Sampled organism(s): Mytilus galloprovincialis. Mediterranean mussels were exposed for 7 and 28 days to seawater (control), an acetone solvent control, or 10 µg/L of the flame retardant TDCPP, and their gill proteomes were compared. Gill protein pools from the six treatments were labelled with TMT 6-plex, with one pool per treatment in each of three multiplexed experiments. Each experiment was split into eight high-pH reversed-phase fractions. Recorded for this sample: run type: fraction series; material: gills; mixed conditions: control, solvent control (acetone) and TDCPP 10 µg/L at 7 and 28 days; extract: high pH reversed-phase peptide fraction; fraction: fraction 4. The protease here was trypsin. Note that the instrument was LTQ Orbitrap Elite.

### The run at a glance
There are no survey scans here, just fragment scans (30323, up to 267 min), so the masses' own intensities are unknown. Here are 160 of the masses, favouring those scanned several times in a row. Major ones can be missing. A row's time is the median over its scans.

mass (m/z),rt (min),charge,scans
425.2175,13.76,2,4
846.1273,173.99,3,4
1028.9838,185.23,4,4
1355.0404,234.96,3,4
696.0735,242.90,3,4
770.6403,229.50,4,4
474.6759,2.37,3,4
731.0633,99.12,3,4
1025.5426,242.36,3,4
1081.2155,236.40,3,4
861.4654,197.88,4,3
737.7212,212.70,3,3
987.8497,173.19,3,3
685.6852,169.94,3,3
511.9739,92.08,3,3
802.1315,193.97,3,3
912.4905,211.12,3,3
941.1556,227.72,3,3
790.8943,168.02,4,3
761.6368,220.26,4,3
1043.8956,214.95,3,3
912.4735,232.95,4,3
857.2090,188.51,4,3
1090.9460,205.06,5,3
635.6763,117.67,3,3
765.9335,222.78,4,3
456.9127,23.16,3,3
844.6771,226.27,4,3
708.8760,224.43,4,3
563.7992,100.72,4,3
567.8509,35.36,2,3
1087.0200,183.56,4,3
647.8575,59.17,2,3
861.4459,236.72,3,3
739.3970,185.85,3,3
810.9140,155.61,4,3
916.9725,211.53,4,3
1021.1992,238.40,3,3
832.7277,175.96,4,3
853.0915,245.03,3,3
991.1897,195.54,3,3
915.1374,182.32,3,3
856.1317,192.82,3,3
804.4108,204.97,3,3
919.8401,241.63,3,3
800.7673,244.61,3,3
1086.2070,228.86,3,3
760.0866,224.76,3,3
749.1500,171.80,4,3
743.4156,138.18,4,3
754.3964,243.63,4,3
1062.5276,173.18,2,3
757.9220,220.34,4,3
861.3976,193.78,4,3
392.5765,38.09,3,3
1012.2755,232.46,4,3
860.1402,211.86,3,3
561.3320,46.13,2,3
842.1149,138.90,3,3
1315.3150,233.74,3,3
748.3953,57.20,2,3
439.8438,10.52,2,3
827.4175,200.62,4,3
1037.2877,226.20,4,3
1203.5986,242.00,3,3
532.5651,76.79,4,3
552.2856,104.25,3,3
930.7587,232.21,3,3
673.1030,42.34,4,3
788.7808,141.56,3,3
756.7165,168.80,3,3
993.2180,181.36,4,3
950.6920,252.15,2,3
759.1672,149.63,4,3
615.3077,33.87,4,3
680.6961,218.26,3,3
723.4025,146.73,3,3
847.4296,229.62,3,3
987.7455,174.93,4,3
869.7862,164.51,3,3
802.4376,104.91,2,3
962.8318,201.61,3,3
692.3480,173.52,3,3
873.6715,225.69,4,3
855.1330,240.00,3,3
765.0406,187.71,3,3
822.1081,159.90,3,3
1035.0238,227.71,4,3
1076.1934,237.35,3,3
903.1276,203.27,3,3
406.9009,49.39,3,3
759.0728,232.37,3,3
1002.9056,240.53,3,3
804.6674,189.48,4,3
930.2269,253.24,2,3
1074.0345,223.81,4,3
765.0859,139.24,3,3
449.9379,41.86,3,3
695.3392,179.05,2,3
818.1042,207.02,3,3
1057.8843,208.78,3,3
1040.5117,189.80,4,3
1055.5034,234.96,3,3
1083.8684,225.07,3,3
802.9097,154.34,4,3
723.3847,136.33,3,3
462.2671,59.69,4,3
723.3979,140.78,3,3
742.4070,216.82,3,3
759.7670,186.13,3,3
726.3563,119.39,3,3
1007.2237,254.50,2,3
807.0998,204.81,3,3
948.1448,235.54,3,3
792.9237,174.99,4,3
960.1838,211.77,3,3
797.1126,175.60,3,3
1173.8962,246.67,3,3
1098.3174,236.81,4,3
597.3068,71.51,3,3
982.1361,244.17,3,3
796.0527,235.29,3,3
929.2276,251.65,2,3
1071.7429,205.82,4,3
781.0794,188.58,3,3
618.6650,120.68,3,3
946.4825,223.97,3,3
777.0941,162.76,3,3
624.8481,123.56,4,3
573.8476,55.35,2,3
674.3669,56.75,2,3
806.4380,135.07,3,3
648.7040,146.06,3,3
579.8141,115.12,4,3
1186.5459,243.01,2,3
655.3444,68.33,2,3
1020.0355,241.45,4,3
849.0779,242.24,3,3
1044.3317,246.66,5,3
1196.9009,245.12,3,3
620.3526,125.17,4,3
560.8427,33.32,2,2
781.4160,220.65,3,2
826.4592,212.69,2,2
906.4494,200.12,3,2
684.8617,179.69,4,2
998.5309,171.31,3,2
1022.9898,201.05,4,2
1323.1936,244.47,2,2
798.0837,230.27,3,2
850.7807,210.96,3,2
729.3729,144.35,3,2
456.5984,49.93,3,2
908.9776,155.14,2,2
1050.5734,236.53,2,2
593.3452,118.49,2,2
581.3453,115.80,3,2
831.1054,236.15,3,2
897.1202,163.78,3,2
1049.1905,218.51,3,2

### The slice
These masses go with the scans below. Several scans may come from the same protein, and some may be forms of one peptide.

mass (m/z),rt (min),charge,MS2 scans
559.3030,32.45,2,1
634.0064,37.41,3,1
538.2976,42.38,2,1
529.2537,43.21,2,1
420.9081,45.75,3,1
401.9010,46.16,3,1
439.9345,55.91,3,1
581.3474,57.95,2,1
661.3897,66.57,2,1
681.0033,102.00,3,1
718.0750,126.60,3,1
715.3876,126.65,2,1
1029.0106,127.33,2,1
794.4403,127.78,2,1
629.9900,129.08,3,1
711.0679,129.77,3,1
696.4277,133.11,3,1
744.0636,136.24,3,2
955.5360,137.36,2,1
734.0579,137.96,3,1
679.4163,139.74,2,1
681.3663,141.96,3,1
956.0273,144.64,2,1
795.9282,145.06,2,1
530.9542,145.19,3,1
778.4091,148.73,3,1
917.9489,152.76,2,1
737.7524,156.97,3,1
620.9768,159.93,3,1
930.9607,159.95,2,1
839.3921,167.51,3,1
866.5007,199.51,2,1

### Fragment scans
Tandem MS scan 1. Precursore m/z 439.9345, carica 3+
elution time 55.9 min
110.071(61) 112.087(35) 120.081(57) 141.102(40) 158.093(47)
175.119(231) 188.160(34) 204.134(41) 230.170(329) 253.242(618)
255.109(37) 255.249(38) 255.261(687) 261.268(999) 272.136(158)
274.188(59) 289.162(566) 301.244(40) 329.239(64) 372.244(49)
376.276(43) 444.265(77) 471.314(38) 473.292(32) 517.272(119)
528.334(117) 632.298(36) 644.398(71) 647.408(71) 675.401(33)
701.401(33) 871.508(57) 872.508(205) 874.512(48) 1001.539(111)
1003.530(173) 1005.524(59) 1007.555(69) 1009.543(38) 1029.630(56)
Sequences that fit:
1) (+229.16)-VK(+229.16)DLDNR (very likely)
From: Dolichyl-diphosphooligosaccharide--protein glycosyltransferase subunit STT3A (MGAL_10B015109, A0A8B6H044)
What each peak is: 112.09 (immonium R-NH3) | 158.09 (y1-NH3) | 175.12 (y1) | 230.17 (tag ion) | 272.14 (y2-NH3) | 289.16 (y2) | 301.24 (a1) | 329.24 (b1) | 517.27 (y4) | 632.30 (y5) | 701.40 (int K(+229.16)DLD) | 1029.63 (b5)

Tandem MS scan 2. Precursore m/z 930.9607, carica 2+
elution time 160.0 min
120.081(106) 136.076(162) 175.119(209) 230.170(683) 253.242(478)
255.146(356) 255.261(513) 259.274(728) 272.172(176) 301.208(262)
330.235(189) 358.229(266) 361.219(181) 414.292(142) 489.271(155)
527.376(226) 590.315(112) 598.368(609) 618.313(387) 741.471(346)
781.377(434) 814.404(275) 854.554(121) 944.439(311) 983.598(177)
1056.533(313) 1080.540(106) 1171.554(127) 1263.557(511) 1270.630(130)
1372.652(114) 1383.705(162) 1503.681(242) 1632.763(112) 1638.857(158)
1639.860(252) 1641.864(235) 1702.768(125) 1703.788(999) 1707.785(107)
Sequences that fit:
1) (+229.16)-QMEYYFGDVNLPR (near certain)
From: Lupus La protein (MGAL_10B084019, A0A8B6G660)
What each peak is: 120.08 (immonium F) | 136.08 (immonium Y) | 175.12 (y1) | 230.17 (tag ion) | 255.15 (y2-NH3) | 272.17 (y2) | 330.24 (a1) | 358.23 (b1) | 489.27 (b2) | 590.32 (a3) | 598.37 (y5) | 618.31 (b3) | 781.38 (b4) | 944.44 (b5) | 1080.54 (y9) | 1263.56 (b8) | 1372.65 (y11)

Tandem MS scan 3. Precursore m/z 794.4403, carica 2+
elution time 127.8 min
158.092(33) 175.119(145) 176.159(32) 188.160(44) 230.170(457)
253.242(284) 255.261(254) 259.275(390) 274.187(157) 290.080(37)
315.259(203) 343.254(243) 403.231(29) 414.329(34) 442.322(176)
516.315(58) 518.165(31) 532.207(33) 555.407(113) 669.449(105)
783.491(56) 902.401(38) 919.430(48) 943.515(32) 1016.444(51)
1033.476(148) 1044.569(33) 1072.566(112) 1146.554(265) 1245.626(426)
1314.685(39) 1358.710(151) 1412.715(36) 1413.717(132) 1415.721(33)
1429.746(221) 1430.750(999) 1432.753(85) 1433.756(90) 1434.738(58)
Sequences that fit:
1) (+229.16)-IVINNC(+57.02)ELEVR (near certain)
From: Lupus La protein (MGAL_10B084019, A0A8B6G660)
What each peak is: 158.09 (y1-NH3) | 175.12 (y1) | 230.17 (tag ion) | 274.19 (y2) | 290.08 (int C(+57.02)E) | 315.26 (a1) | 343.25 (b1) | 403.23 (y3) | 414.33 (a2) | 442.32 (b2) | 516.32 (y4) | 518.17 (int NNC(+57.02)E) | 532.21 (int C(+57.02)ELE) | 555.41 (b3) | 669.45 (b4) | 783.49 (b5) | 902.40 (y7-NH3) | 919.43 (y7) | 943.52 (b6) | 1016.44 (y8-NH3) | 1033.48 (y8) | 1044.57 (a7) | 1072.57 (b7) | 1146.55 (y9) | 1245.63 (y10) | 1314.69 (b9)

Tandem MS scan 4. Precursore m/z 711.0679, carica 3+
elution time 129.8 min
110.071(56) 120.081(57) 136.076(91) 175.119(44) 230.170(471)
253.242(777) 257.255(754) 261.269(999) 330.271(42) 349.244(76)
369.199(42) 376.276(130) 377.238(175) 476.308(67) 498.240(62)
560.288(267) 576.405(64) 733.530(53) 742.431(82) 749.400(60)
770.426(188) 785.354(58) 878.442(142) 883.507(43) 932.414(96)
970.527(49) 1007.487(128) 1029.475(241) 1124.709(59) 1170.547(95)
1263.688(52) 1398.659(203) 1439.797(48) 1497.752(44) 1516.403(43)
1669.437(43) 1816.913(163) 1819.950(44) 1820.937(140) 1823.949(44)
Sequences that fit:
1) (+229.16)-FVSEGEEYLDK(+229.16)K(+229.16) (near certain)
From: Uncharacterized protein (MGAL_10B007002, A0A8B6GFL2)
What each peak is: 120.08 (immonium F) | 136.08 (immonium Y) | 230.17 (tag ion) | 349.24 (a1) | 376.28 (y1) | 377.24 (b1) | 476.31 (b2) | 733.53 (y2) | 749.40 (b5) | 878.44 (b6) | 1007.49 (b7) | 1124.71 (y5) | 1170.55 (b8) | 1398.66 (b10) | 1439.80 (y8)

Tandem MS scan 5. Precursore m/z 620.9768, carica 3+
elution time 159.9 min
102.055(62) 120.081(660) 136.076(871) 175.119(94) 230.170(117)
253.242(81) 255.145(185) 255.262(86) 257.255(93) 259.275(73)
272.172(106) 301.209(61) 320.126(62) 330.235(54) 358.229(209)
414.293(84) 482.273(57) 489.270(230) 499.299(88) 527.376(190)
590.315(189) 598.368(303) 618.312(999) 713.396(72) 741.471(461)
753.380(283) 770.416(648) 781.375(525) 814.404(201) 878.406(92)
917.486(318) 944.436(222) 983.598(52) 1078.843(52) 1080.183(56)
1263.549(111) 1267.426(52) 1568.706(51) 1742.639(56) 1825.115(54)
The same neutral mass as scan 2, in a different charge state and at about the same time. Recurring here: scan 2's b2, b3, b4, b5, b8, y1, y2 and y5.
Sequences that fit:
1) (+229.16)-QMEYYFGDVNLPR (near certain)
From: Lupus La protein (MGAL_10B084019, A0A8B6G660)
What each peak is: 102.06 (immonium E) | 120.08 (immonium F) | 136.08 (immonium Y) | 175.12 (y1) | 230.17 (tag ion) | 255.15 (y2-NH3) | 272.17 (y2) | 320.13 (int FGD) | 330.24 (a1) | 358.23 (b1) | 482.27 (y4-NH3) | 489.27 (b2) | 499.30 (y4) | 590.32 (a3) | 598.37 (y5) | 618.31 (b3) | 713.40 (y6) | 753.38 (a4) | 770.42 (y7) | 781.38 (b4) | 917.49 (y8) | 944.44 (b5) | 1263.55 (b8)

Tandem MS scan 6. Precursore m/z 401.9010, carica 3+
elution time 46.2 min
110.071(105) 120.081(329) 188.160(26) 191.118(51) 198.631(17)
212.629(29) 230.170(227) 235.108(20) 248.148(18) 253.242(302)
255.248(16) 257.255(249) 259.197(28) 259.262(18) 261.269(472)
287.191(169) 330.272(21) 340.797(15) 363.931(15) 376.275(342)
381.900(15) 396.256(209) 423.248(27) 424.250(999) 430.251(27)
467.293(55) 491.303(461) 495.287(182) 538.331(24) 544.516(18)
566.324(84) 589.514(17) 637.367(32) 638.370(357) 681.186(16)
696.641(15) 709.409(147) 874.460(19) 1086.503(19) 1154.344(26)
Sequences that fit:
1) (+229.16)-GHAAFDK(+229.16) (near certain)
From: Putative C1q domain containing protein MgC1q11 (MgC1q11, F0V448)
What each peak is: 110.07 (immonium H) | 120.08 (immonium F) | 212.63 (b2++) | 230.17 (tag ion) | 248.15 (b3++) | 259.20 (a1) | 287.19 (b1) | 376.28 (y1) | 396.26 (a2) | 424.25 (b2) | 467.29 (a3) | 491.30 (y2) | 495.29 (b3) | 538.33 (a4) | 566.32 (b4) | 638.37 (y3) | 709.41 (y4)

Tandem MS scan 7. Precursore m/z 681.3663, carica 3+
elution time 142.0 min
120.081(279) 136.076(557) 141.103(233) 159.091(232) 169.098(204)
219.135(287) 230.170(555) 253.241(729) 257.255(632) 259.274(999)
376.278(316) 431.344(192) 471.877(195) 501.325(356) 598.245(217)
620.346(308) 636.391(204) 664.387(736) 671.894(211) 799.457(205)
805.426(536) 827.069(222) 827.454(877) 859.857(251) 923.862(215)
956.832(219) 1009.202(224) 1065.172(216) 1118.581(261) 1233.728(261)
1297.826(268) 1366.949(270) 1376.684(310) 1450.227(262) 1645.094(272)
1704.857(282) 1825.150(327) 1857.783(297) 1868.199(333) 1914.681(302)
Sequences that fit:
1) (+229.16)-LASYYPALEGQDEK(+229.16) (near certain)
From: Prostaglandin E synthase 2 (MGAL_10B045791, A0A8B6EK38)
What each peak is: 136.08 (immonium Y) | 230.17 (tag ion) | 376.28 (y1) | 501.33 (b3) | 620.35 (y3) | 636.39 (a4) | 664.39 (b4) | 799.46 (a5) | 805.43 (y5) | 827.45 (b5) | 1118.58 (y8)

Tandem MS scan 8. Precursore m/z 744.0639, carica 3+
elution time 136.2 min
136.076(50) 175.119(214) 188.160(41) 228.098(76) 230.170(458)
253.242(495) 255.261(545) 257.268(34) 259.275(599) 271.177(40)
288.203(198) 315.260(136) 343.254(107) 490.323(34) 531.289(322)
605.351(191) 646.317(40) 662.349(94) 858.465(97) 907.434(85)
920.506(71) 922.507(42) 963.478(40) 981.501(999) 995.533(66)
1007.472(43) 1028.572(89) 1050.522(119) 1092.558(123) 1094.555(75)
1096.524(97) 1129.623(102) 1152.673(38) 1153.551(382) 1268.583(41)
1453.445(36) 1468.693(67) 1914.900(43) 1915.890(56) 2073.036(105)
Sequences that fit:
1) (+229.16)-IFDK(+229.16)DGN(+0.98)GYVSASELR (near certain)
From: Sulfhydryl light chain (MGAL_10B060942, A0A8B6HJD5)
What each peak is: 136.08 (immonium Y) | 175.12 (y1) | 230.17 (tag ion) | 271.18 (y2-NH3) | 288.20 (y2) | 315.26 (a1) | 343.25 (b1) | 490.32 (b2) | 605.35 (b3) | 662.35 (y6) | 981.50 (y9) | 1096.52 (y10) | 1153.55 (y11) | 1268.58 (y12)

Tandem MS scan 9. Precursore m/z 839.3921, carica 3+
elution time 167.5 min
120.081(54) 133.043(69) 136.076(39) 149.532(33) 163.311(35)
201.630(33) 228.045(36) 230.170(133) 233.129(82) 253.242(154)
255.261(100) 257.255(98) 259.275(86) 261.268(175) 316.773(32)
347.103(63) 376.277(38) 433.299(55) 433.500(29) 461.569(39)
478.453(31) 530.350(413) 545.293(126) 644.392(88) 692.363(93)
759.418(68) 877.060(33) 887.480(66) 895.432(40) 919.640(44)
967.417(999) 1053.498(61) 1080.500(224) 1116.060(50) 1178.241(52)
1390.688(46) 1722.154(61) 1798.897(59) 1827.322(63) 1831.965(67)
Sequences that fit:
1) (+229.16)-WEFC(+57.02)DIPYC(+57.02)EGADNPGK(+229.16) (near certain)
From: Plasminogen (MGAL_10B063616, A0A8B6DW01)
What each peak is: 120.08 (immonium F) | 133.04 (immonium C(cam)) | 136.08 (immonium Y) | 230.17 (tag ion) | 347.10 (int C(+57.02)EG) | 376.28 (y1) | 433.30 (y2) | 530.35 (y3) | 545.29 (b2) | 644.39 (y4) | 692.36 (b3) | 759.42 (y5) | 887.48 (y7) | 967.42 (b5) | 1080.50 (b6)

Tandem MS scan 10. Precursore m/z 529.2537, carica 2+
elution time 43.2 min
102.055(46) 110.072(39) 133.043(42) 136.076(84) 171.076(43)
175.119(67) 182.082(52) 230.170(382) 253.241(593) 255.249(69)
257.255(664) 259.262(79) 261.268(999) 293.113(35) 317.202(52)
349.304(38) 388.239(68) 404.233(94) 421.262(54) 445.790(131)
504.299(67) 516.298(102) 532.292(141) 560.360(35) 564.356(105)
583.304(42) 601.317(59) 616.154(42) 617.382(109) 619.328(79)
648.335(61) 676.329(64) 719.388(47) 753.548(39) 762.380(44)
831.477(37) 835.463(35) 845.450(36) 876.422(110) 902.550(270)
Sequences that fit:
1) (+229.16)-SSQSQEY (very likely)
From: Histone H2A (MGAL_10B025022, A0A8B6GK42)
What each peak is: 102.06 (immonium E) | 136.08 (immonium Y) | 182.08 (y1) | 230.17 (tag ion) | 293.11 (y2-H2O) | 317.20 (b1) | 404.23 (b2) | 504.30 (a3) | 532.29 (b3) | 601.32 (b4-H2O) | 619.33 (b4) | 876.42 (b6)

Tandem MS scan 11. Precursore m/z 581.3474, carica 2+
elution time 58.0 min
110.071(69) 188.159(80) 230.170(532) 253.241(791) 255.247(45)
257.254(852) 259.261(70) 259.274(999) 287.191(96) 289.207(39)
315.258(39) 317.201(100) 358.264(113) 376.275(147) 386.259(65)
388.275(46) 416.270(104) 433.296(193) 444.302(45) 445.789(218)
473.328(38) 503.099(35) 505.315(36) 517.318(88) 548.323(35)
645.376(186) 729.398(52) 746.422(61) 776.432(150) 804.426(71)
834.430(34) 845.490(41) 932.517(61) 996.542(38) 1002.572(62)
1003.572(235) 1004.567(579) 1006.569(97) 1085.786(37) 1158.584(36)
Sequences that fit:
1) (+229.16)-SVTPDGK(+229.16) (near certain)
From: SUN domain-containing protein 1/2 (MGAL_10B065561, A0A8B6HKT2)
What each peak is: 230.17 (tag ion) | 289.21 (a1) | 317.20 (b1) | 358.26 (y1-H2O) | 376.28 (y1) | 388.28 (a2) | 416.27 (b2) | 433.30 (y2) | 517.32 (b3) | 548.32 (y3) | 645.38 (y4) | 729.40 (b5) | 746.42 (y5) | 845.49 (y6)

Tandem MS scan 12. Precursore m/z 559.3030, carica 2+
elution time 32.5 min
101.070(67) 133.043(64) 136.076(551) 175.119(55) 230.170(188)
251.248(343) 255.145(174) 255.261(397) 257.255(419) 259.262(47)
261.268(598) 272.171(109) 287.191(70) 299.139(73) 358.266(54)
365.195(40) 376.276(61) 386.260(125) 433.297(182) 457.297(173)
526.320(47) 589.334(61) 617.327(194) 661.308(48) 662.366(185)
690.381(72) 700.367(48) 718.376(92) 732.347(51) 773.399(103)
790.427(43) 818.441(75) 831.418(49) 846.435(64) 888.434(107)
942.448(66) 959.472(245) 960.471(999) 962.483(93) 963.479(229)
Sequences that fit:
1) (+229.16)-GVAC(+57.02)TQPR (near certain)
From: RNA helicase (MGAL_10B046676, A0A8B6EDS8)
What each peak is: 101.07 (immonium Q) | 133.04 (immonium C(cam)) | 175.12 (y1) | 230.17 (tag ion) | 255.15 (y2-NH3) | 272.17 (y2) | 287.19 (b1) | 358.27 (a2) | 386.26 (b2) | 457.30 (b3) | 589.33 (a4) | 617.33 (b4) | 661.31 (y5) | 690.38 (a5) | 700.37 (b5-H2O) | 718.38 (b5) | 732.35 (y6) | 818.44 (a6) | 831.42 (y7) | 846.44 (b6)

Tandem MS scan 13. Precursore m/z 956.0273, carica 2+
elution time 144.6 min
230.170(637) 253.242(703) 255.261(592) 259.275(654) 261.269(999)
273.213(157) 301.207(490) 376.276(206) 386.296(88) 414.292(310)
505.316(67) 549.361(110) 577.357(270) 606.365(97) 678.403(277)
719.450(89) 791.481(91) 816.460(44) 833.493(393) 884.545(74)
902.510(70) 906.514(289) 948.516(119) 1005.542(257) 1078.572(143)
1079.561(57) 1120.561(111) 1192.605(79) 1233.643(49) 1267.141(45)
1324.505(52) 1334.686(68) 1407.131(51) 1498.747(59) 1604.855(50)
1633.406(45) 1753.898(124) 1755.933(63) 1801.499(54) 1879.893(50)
Sequences that fit:
1) (+229.16)-ALYTLDGN(+0.98)NLTEK(+229.16) (near certain)
From: Uncharacterized protein (MGAL_10B036217, A0A8B6EYQ6)
What each peak is: 230.17 (tag ion) | 273.21 (a1) | 301.21 (b1) | 376.28 (y1) | 386.30 (a2) | 414.29 (b2) | 505.32 (y2) | 549.36 (a3) | 577.36 (b3) | 606.37 (y3) | 678.40 (b4) | 719.45 (y4) | 791.48 (b5) | 816.46 (y5-NH3) | 833.49 (y5) | 906.51 (b6) | 948.52 (y6) | 1005.54 (y7) | 1078.57 (b8) | 1120.56 (y8) | 1192.61 (b9) | 1233.64 (y9) | 1334.69 (y10)

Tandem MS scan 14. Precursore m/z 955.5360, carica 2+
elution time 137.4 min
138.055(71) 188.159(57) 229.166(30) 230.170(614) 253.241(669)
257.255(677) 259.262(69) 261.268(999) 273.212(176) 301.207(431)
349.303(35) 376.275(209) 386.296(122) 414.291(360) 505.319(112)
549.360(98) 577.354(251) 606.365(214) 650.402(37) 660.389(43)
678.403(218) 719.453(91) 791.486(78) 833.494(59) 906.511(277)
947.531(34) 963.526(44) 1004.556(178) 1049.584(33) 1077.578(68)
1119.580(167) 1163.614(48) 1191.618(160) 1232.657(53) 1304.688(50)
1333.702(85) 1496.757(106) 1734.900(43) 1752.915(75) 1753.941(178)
Against scan 13, this peptide measures about 0.98 Da lighter. The peaks in common include scan 13's b4, b5, b6, y1, y2, y3, y4 and y5. Moved by the same mass: that scan's b8 to 1077.58, b9 to 1191.62, y6 to 947.53, y7 to 1004.56, y8 to 1119.58.
Sequences that fit:
1) (+229.16)-ALYTLDGNNLTEK(+229.16) (near certain)
From: Uncharacterized protein (MGAL_10B036217, A0A8B6EYQ6)
What each peak is: 230.17 (tag ion) | 273.21 (a1) | 301.21 (b1) | 376.28 (y1) | 386.30 (a2) | 414.29 (b2) | 505.32 (y2) | 549.36 (a3) | 577.35 (b3) | 606.37 (y3) | 650.40 (a4) | 660.39 (b4-H2O) | 678.40 (b4) | 719.45 (y4) | 791.49 (b5) | 833.49 (y5) | 906.51 (b6) | 947.53 (y6) | 963.53 (b7) | 1004.56 (y7) | 1049.58 (a8) | 1077.58 (b8) | 1119.58 (y8) | 1191.62 (b9) | 1232.66 (y9) | 1304.69 (b10) | 1333.70 (y10)

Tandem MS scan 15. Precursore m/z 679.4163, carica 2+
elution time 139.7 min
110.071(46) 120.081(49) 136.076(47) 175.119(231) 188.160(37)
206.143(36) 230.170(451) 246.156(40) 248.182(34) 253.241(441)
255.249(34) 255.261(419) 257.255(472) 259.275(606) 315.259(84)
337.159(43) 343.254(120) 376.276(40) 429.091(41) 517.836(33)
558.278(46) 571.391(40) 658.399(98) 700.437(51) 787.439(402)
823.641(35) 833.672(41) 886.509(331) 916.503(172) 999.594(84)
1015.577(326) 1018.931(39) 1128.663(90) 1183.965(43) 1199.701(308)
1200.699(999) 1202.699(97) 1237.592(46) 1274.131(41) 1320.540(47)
Sequences that fit:
1) (+229.16)-LVSEEVLLAR (near certain)
From: Dystonin (MGAL_10B065686, A0A8B6GZS7)
What each peak is: 175.12 (y1) | 230.17 (tag ion) | 246.16 (y2) | 315.26 (a1) | 343.25 (b1) | 571.39 (y5) | 658.40 (b4) | 700.44 (y6) | 787.44 (b5) | 886.51 (b6) | 916.50 (y8) | 999.59 (b7) | 1015.58 (y9)

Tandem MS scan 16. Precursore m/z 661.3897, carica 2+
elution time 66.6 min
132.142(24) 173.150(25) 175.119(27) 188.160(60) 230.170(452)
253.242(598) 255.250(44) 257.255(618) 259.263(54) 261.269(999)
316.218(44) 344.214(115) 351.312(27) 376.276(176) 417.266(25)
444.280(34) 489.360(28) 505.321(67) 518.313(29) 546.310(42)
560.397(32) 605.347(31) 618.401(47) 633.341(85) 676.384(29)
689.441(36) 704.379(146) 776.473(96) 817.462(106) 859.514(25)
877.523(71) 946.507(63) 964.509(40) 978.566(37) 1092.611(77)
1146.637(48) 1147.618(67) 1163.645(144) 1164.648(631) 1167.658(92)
Sequences that fit:
1) (+229.16)-NTTSALEK(+229.16) (near certain)
From: Obg-like ATPase 1 (MGAL_10B076908, A0A8B6FBK7)
What each peak is: 230.17 (tag ion) | 316.22 (a1) | 344.21 (b1) | 376.28 (y1) | 417.27 (a2) | 505.32 (y2) | 518.31 (a3) | 546.31 (b3) | 605.35 (a4) | 618.40 (y3) | 633.34 (b4) | 676.38 (a5) | 689.44 (y4) | 704.38 (b5) | 776.47 (y5) | 817.46 (b6) | 859.51 (y6-H2O) | 877.52 (y6) | 946.51 (b7) | 978.57 (y7)

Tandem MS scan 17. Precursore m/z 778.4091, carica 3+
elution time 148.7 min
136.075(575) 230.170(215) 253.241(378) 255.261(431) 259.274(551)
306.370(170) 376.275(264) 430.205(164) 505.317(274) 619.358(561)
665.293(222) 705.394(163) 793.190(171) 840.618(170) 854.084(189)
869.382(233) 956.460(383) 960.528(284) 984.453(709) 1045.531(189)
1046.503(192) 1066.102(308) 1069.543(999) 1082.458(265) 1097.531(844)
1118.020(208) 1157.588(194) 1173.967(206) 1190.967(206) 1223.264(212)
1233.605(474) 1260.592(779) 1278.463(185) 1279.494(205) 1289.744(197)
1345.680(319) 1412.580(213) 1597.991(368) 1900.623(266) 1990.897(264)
Sequences that fit:
1) (+42.01)-MDIRPNQSIYINNLNEK(+229.16) (very likely)
From: U1 small nuclear ribonucleoprotein A (MGAL_10B086319, A0A8B6CJM7)
What each peak is: 136.08 (immonium Y) | 230.17 (tag ion) | 376.28 (y1) | 505.32 (y2) | 619.36 (y3) | 956.46 (a8) | 960.53 (y6) | 984.45 (b8) | 1069.54 (a9) | 1097.53 (b9) | 1260.59 (b10)

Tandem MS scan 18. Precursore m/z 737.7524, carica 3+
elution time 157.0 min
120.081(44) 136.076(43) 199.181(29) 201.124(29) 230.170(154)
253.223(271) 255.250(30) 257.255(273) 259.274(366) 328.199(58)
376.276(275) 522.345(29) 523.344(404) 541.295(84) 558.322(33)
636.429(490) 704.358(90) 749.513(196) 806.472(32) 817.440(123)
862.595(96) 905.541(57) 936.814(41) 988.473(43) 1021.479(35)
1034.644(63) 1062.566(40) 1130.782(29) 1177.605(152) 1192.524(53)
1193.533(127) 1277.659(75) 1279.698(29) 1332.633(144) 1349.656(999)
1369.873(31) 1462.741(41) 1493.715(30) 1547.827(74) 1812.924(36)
Sequences that fit:
1) (+229.16)-GRDYIVEDGDIILFK(+229.16) (near certain)
From: Obg-like ATPase 1 (MGAL_10B076908, A0A8B6FBK7)
What each peak is: 120.08 (immonium F) | 136.08 (immonium Y) | 230.17 (tag ion) | 376.28 (y1) | 523.34 (y2) | 541.30 (b3-NH3) | 558.32 (b3) | 636.43 (y3) | 704.36 (b4-NH3) | 749.51 (y4) | 817.44 (b5-NH3) | 862.60 (y5) | 1034.64 (y7) | 1177.61 (b8) | 1332.63 (b10-NH3) | 1349.66 (b10) | 1462.74 (b11)

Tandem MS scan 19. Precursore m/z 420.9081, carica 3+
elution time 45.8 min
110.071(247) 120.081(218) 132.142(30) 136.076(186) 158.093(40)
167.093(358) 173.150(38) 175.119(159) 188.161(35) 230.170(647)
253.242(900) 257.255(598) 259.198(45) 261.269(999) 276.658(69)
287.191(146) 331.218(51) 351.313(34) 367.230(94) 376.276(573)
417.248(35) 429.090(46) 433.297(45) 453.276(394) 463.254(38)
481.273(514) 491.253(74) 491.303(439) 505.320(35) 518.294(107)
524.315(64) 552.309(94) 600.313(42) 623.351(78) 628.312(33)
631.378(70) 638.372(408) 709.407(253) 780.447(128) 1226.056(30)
Relative to scan 6, this peptide measures about 57.02 Da heavier. Shared peaks include scan 6's b1, y1, y2, y3 and y4. Shifted by that mass, divided by the ion's charge: scan 6's b2 to 481.27, b3 to 552.31, b3++ to 276.66, b4 to 623.35.
Sequences that fit:
1) (+229.16)-GH(+57.02)AAFDK(+229.16) (very likely)
From: Putative C1q domain containing protein MgC1q11 (MgC1q11, F0V448)
What each peak is: 110.07 (immonium H) | 120.08 (immonium F) | 230.17 (tag ion) | 259.20 (a1) | 276.66 (b3++) | 287.19 (b1) | 376.28 (y1) | 453.28 (a2) | 481.27 (b2) | 491.30 (y2) | 524.32 (a3) | 552.31 (b3) | 623.35 (b4) | 638.37 (y3) | 709.41 (y4) | 780.45 (y5)

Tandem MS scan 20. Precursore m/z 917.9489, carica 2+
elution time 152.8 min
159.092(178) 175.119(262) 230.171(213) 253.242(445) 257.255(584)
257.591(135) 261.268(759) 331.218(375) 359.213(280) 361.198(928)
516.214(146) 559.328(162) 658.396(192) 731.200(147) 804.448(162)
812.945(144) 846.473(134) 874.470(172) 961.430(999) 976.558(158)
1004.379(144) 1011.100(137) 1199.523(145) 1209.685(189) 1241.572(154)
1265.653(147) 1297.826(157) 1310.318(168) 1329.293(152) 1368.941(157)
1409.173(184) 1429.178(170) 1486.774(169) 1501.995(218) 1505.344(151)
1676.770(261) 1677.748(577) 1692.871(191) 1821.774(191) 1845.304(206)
Sequences that fit:
1) (+229.16)-ELSVTN(+0.98)GQGWGDWR (toss-up)
From: Vitelline membrane outer layer 1-like protein (MGAL_10B064031, A0A8B6E1P9), if the peptide is right
What each peak is: 159.09 (immonium W) | 175.12 (y1) | 230.17 (tag ion) | 331.22 (a1) | 359.21 (b1) | 361.20 (y2) | 559.33 (b3) | 658.40 (b4) | 846.47 (a6) | 874.47 (b6) | 961.43 (y8)

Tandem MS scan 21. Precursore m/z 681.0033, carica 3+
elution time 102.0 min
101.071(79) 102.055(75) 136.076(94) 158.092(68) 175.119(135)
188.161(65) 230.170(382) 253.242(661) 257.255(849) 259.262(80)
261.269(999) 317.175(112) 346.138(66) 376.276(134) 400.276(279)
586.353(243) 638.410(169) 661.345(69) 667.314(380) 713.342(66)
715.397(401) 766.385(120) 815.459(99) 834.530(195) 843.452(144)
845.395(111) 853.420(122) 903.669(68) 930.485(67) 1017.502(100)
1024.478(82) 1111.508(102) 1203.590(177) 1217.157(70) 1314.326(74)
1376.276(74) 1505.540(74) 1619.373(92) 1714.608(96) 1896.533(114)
Sequences that fit:
1) (+229.16)-GIWEQSSGNSVGQGSYR (near certain)
From: H15 domain-containing protein (MGAL_10B093804, A0A8B6DHD7)
What each peak is: 101.07 (immonium Q) | 102.06 (immonium E) | 136.08 (immonium Y) | 158.09 (y1-NH3) | 175.12 (y1) | 230.17 (tag ion) | 400.28 (b2) | 586.35 (b3) | 667.31 (y6) | 715.40 (b4) | 766.39 (y7) | 815.46 (a5) | 843.45 (b5) | 853.42 (y8) | 930.49 (b6) | 1024.48 (y10) | 1111.51 (y11)

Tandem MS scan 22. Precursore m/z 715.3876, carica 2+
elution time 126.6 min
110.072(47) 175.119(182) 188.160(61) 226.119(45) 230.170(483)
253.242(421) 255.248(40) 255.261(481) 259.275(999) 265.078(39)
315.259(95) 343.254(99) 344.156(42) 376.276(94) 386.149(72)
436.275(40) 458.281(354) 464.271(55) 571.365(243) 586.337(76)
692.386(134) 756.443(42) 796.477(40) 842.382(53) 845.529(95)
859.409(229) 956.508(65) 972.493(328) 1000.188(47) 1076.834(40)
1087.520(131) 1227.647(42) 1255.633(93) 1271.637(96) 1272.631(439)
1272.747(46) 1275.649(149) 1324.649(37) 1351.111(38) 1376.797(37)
Sequences that fit:
1) (+229.16)-IDIPQC(+57.02)IADR (near certain)
From: Galectin 1 (A0A0C5Q4E5)
What each peak is: 175.12 (y1) | 230.17 (tag ion) | 315.26 (a1) | 343.25 (b1) | 344.16 (y3-NH3) | 386.15 (int PQC(+57.02)) | 458.28 (b2) | 571.37 (b3) | 796.48 (b5) | 842.38 (y7-NH3) | 859.41 (y7) | 956.51 (b6) | 972.49 (y8) | 1087.52 (y9)

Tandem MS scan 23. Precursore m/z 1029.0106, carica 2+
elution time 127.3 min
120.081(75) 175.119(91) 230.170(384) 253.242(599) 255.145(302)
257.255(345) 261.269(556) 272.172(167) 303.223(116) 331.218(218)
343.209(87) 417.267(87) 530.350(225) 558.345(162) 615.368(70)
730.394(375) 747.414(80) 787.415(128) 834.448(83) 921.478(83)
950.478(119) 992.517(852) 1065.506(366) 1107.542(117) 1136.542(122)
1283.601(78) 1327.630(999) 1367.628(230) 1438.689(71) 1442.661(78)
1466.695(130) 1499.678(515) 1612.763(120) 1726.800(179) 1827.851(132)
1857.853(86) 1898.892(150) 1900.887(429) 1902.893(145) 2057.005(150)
Sequences that fit:
1) (+229.16)-TNIGDGYDASSGVFTAPR (near certain)
From: Putative C1q domain containing protein MgC1q11 (MgC1q11, F0V448)
What each peak is: 120.08 (immonium F) | 175.12 (y1) | 230.17 (tag ion) | 255.15 (y2-NH3) | 272.17 (y2) | 303.22 (a1) | 331.22 (b1) | 343.21 (y3) | 417.27 (a2) | 530.35 (a3) | 558.35 (b3) | 615.37 (b4) | 730.39 (b5) | 747.41 (y7) | 787.42 (b6) | 834.45 (y8) | 921.48 (y9) | 950.48 (b7) | 992.52 (y10) | 1065.51 (b8) | 1107.54 (y11) | 1136.54 (b9) | 1327.63 (y13) | 1367.63 (b12) | 1442.66 (y14) | 1466.70 (b13) | 1499.68 (y15) | 1612.76 (y16) | 1726.80 (y17) | 2057.01 (p)

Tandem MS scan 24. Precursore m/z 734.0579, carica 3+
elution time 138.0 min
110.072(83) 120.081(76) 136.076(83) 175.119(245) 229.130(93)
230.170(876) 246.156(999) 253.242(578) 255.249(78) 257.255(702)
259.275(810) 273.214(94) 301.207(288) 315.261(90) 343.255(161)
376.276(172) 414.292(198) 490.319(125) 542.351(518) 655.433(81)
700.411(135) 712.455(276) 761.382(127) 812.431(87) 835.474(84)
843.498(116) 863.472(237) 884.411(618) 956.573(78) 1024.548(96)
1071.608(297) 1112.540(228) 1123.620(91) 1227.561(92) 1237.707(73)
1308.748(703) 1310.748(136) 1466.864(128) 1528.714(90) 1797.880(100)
Sequences that fit:
1) (+229.16)-AIQIGMLDPDRGEITDAR (near certain)
From: Dystonin (MGAL_10B065686, A0A8B6GZS7)
What each peak is: 175.12 (y1) | 229.13 (y2-NH3) | 230.17 (tag ion) | 246.16 (y2) | 273.21 (a1) | 301.21 (b1) | 414.29 (b2) | 542.35 (b3) | 655.43 (b4) | 712.46 (b5) | 761.38 (y7) | 843.50 (b6) | 956.57 (b7) | 1071.61 (b8) | 1112.54 (y10-NH3) | 1227.56 (y11-NH3) | 1528.71 (y14-NH3)
Probably co-isolated: (+229.16)-LVEEYLNK(+229.16), 2+, precursor 733.44. Ions: 376.28 (y1) | 490.32 (y2) | 700.41 (b4) | 863.47 (b5) | 1024.55 (y6) | 1123.62 (y7)

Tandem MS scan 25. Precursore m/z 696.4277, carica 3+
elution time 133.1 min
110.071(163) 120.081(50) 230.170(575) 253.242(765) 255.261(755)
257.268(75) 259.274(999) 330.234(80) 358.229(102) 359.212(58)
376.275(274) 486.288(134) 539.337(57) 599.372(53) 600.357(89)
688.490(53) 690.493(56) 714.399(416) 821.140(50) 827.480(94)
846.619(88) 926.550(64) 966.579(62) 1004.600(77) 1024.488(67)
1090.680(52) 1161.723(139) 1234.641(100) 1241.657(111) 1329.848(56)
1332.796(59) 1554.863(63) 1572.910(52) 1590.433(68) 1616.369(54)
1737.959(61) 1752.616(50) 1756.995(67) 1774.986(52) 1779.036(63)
Sequences that fit:
1) (+229.16)-QQIDLVAEDLK(+229.16)K(+229.16) (near certain)
From: Biogenesis of lysosome-related organelles complex 1 subunit 7 (MGAL_10B049821, A0A8B6GU05)
What each peak is: 230.17 (tag ion) | 330.23 (a1) | 358.23 (b1) | 376.28 (y1) | 486.29 (b2) | 599.37 (b3) | 714.40 (b4) | 827.48 (b5) | 846.62 (y3) | 926.55 (b6) | 1090.68 (y5) | 1161.72 (y6) | 1241.66 (b9)

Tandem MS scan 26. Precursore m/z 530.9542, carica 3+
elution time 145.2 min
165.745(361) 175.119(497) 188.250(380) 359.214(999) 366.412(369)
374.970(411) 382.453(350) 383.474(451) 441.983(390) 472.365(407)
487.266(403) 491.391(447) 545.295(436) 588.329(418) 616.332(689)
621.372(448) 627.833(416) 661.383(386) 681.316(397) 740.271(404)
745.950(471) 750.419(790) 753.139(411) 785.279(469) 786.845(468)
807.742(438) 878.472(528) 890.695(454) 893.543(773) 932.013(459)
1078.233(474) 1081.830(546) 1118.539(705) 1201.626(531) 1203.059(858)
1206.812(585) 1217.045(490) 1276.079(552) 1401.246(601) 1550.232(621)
Sequences that fit:
1) (+229.16)-EWAPGAEGLYLR (near certain)
From: Glycoside hydrolase family 13 N-terminal domain-containing protein (MGAL_10B043786, A0A8B6GUK5)
What each peak is: 175.12 (y1) | 359.21 (b1) | 545.30 (b2) | 588.33 (a3) | 616.33 (b3) | 621.37 (y5) | 750.42 (y6) | 878.47 (y8)

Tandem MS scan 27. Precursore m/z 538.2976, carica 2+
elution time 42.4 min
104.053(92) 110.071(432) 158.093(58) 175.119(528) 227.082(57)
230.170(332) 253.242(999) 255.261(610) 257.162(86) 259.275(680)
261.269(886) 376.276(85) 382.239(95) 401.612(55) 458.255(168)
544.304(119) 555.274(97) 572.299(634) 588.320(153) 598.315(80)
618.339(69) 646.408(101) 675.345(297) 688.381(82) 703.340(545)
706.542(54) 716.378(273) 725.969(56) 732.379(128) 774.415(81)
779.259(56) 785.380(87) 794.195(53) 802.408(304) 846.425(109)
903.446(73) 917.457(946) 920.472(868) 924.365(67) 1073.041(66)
Sequences that fit:
1) (+229.16)-NNNMVVR (very likely)
From: Putative C1q domain containing protein MgC1q11 (MgC1q11, F0V448)
What each peak is: 104.05 (immonium M) | 158.09 (y1-NH3) | 175.12 (y1) | 230.17 (tag ion) | 257.16 (y2-NH3) | 458.26 (b2) | 544.30 (a3) | 555.27 (b3-NH3) | 572.30 (b3) | 618.34 (y5) | 675.35 (a4) | 703.34 (b4) | 732.38 (y6) | 774.42 (a5) | 785.38 (b5-NH3) | 802.41 (b5)

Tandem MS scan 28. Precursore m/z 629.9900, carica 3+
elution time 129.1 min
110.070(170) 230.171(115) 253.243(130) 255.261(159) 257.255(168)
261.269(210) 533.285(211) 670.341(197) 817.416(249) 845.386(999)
Sequences that fit:
1) (+229.16)-EAEGGGDILFHFNPR (very likely)
From: a variant or close relative of Galectin 1 (A0A0C5Q4E5)
What each peak is: 110.07 (immonium H) | 230.17 (tag ion) | 533.29 (y4) | 670.34 (y5) | 817.42 (y6) | 845.39 (b7)

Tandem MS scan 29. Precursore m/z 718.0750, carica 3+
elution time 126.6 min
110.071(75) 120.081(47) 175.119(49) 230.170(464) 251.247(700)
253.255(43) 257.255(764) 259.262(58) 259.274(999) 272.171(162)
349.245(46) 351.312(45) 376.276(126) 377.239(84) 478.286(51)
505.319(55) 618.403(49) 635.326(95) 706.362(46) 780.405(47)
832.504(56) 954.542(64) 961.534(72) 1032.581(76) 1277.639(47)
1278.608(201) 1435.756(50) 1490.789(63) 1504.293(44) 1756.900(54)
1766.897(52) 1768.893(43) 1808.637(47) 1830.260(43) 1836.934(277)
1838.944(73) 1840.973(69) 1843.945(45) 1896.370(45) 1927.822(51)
Sequences that fit: not identified

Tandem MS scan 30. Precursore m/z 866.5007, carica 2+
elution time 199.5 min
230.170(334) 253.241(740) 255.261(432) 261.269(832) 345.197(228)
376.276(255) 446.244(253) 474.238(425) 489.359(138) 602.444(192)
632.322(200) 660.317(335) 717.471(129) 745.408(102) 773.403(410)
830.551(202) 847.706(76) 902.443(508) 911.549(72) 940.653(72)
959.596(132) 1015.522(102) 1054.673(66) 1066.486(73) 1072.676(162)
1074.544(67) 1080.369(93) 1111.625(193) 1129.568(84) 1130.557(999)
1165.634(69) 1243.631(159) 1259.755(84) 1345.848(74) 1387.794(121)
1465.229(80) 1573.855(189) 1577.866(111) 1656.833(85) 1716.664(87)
Sequences that fit:
1) (+229.16)-DEWLELDLIK(+229.16) (near certain)
From: Putative C1q domain containing protein MgC1q11 (MgC1q11, F0V448)
What each peak is: 230.17 (tag ion) | 345.20 (b1) | 376.28 (y1) | 446.24 (a2) | 474.24 (b2) | 489.36 (y2) | 602.44 (y3) | 632.32 (a3) | 660.32 (b3) | 717.47 (y4) | 745.41 (a4) | 773.40 (b4) | 830.55 (y5) | 902.44 (b5) | 959.60 (y6) | 1015.52 (b6) | 1054.67 (y7-H2O) | 1072.68 (y7) | 1130.56 (b7) | 1243.63 (b8) | 1387.79 (y9)

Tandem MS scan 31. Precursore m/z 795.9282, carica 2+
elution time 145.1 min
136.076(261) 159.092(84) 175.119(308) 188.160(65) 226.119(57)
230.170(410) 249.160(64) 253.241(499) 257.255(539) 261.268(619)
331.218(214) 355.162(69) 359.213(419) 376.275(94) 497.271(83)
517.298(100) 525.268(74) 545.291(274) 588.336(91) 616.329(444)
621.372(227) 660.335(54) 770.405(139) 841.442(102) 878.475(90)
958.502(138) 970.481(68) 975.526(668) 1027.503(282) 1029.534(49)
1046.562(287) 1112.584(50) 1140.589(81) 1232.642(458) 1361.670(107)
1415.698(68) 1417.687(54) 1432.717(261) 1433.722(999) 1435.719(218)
The same neutral mass as scan 26, at another charge and at about the same time. The peaks in common include that scan's b1, b2, b3, y1, y5 and y8.
Sequences that fit:
1) (+229.16)-EWAPGAEGLYLR (near certain)
From: Glycoside hydrolase family 13 N-terminal domain-containing protein (MGAL_10B043786, A0A8B6GUK5)
What each peak is: 136.08 (immonium Y) | 159.09 (immonium W) | 175.12 (y1) | 226.12 (int APG) | 230.17 (tag ion) | 331.22 (a1) | 355.16 (int PGAE) | 359.21 (b1) | 517.30 (a2) | 525.27 (int PGAEGL) | 545.29 (b2) | 588.34 (a3) | 616.33 (b3) | 621.37 (y5) | 770.41 (b5) | 841.44 (b6) | 878.48 (y8) | 958.50 (y9-NH3) | 970.48 (b7) | 975.53 (y9) | 1027.50 (b8) | 1029.53 (y10-NH3) | 1046.56 (y10) | 1140.59 (b9) | 1232.64 (y11)

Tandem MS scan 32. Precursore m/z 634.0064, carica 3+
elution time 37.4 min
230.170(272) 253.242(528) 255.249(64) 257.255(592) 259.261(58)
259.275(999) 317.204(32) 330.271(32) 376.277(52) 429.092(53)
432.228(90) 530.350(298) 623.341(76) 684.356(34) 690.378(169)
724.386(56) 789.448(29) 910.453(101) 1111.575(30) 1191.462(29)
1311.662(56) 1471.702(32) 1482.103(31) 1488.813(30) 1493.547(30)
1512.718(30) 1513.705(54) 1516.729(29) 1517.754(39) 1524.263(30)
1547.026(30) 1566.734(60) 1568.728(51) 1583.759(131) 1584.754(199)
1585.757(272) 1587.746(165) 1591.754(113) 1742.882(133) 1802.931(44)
Sequences that fit:
1) (+229.16)-SDNSK(+229.16)GETSC(+57.02)K(+229.16) (very likely)
From: Integrin beta 1 (MGAL_10B078664, A0A8B6HA96)
What each peak is: 230.17 (tag ion) | 317.20 (b1) | 376.28 (y1) | 432.23 (b2) | 623.34 (y3) | 724.39 (y4) | 910.45 (y6)

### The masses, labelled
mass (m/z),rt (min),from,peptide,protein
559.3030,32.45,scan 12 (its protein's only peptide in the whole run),(+229.16)-GVAC(+57.02)TQPR,RNA helicase (A0A8B6EDS8) (rests on one peptide)
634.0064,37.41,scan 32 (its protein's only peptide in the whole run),(+229.16)-SDNSK(+229.16)GETSC(+57.02)K(+229.16),Integrin beta 1 (A0A8B6HA96) (rests on one peptide)
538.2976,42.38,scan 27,(+229.16)-NNNMVVR,MgC1q11
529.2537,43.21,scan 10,(+229.16)-SSQSQEY,Histone H2A (A0A8B6GK42)
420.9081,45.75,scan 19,(+229.16)-GH(+57.02)AAFDK(+229.16),MgC1q11
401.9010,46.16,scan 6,(+229.16)-GHAAFDK(+229.16),MgC1q11
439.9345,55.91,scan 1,(+229.16)-VK(+229.16)DLDNR,Dolichyl-diphosphooligosaccharide--protein glycosyltransferase subunit STT3A (A0A8B6H044)
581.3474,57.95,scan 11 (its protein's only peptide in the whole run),(+229.16)-SVTPDGK(+229.16),SUN domain-containing protein 1/2 (A0A8B6HKT2) (rests on one peptide)
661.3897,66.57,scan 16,(+229.16)-NTTSALEK(+229.16),Obg-like ATPase 1 (A0A8B6FBK7)
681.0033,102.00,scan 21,(+229.16)-GIWEQSSGNSVGQGSYR,H15 domain-containing protein (A0A8B6DHD7)
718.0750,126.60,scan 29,not assigned,-
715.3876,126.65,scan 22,(+229.16)-IDIPQC(+57.02)IADR,Galectin 1 (A0A0C5Q4E5)
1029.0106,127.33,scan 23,(+229.16)-TNIGDGYDASSGVFTAPR,MgC1q11
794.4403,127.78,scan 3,(+229.16)-IVINNC(+57.02)ELEVR,Lupus La protein (A0A8B6G660)
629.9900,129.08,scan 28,(+229.16)-EAEGGGDILFHFNPR,a variant or close relative of Galectin 1 (A0A0C5Q4E5)
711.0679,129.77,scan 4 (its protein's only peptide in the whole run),(+229.16)-FVSEGEEYLDK(+229.16)K(+229.16),Uncharacterized protein (A0A8B6GFL2) (rests on one peptide)
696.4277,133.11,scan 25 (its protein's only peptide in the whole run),(+229.16)-QQIDLVAEDLK(+229.16)K(+229.16),Biogenesis of lysosome-related organelles complex 1 subunit 7 (A0A8B6GU05) (rests on one peptide)
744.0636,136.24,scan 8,(+229.16)-IFDK(+229.16)DGN(+0.98)GYVSASELR,Sulfhydryl light chain (A0A8B6HJD5)
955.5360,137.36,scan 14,(+229.16)-ALYTLDGNNLTEK(+229.16),Uncharacterized protein (A0A8B6EYQ6)
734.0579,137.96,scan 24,(+229.16)-AIQIGMLDPDRGEITDAR,Dystonin (A0A8B6GZS7)
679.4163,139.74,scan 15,(+229.16)-LVSEEVLLAR,Dystonin (A0A8B6GZS7)
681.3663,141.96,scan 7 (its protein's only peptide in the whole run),(+229.16)-LASYYPALEGQDEK(+229.16),Prostaglandin E synthase 2 (A0A8B6EK38) (rests on one peptide)
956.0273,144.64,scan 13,(+229.16)-ALYTLDGN(+0.98)NLTEK(+229.16),Uncharacterized protein (A0A8B6EYQ6)
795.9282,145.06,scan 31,(+229.16)-EWAPGAEGLYLR,Glycoside hydrolase family 13 N-terminal domain-containing protein (A0A8B6GUK5)
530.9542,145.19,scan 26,(+229.16)-EWAPGAEGLYLR,Glycoside hydrolase family 13 N-terminal domain-containing protein (A0A8B6GUK5)
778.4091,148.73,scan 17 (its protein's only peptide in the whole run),(+42.01)-MDIRPNQSIYINNLNEK(+229.16),U1 small nuclear ribonucleoprotein A (A0A8B6CJM7) (rests on one peptide)
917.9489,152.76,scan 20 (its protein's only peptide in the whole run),(+229.16)-ELSVTN(+0.98)GQGWGDWR (uncertain),"Vitelline membrane outer layer 1-like protein (A0A8B6E1P9), if the peptide is right (rests on one peptide)"
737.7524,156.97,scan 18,(+229.16)-GRDYIVEDGDIILFK(+229.16),Obg-like ATPase 1 (A0A8B6FBK7)
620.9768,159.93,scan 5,(+229.16)-QMEYYFGDVNLPR,Lupus La protein (A0A8B6G660)
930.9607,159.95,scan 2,(+229.16)-QMEYYFGDVNLPR,Lupus La protein (A0A8B6G660)
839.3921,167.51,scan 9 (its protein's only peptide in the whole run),(+229.16)-WEFC(+57.02)DIPYC(+57.02)EGADNPGK(+229.16),Plasminogen (A0A8B6DW01) (rests on one peptide)
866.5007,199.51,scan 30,(+229.16)-DEWLELDLIK(+229.16),MgC1q11

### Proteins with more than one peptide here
- Scans 2, 3 and 5: 2 peptides of Lupus La protein (MGAL_10B084019, A0A8B6G660). These scans cover residues 60-72 and 337-347 of its 416 residues.
- Scans 6, 19, 23, 27 and 30: 4 peptides of Putative C1q domain containing protein MgC1q11 (MgC1q11, F0V448). These scans cover residues 81-98 and 114-137 of its 179 residues.
- Scans 15 and 24: 2 peptides of Dystonin (MGAL_10B065686, A0A8B6GZS7). These scans cover residues 1726-1735 and 1811-1828 of its 4918 residues.
- Scans 16 and 18: 2 peptides of Obg-like ATPase 1 (MGAL_10B076908, A0A8B6FBK7). These scans cover residues 251-258 and 336-350 of its 362 residues.
- Scans 22 and 28: 2 peptides of Galectin 1 (A0A0C5Q4E5) or of its close relatives.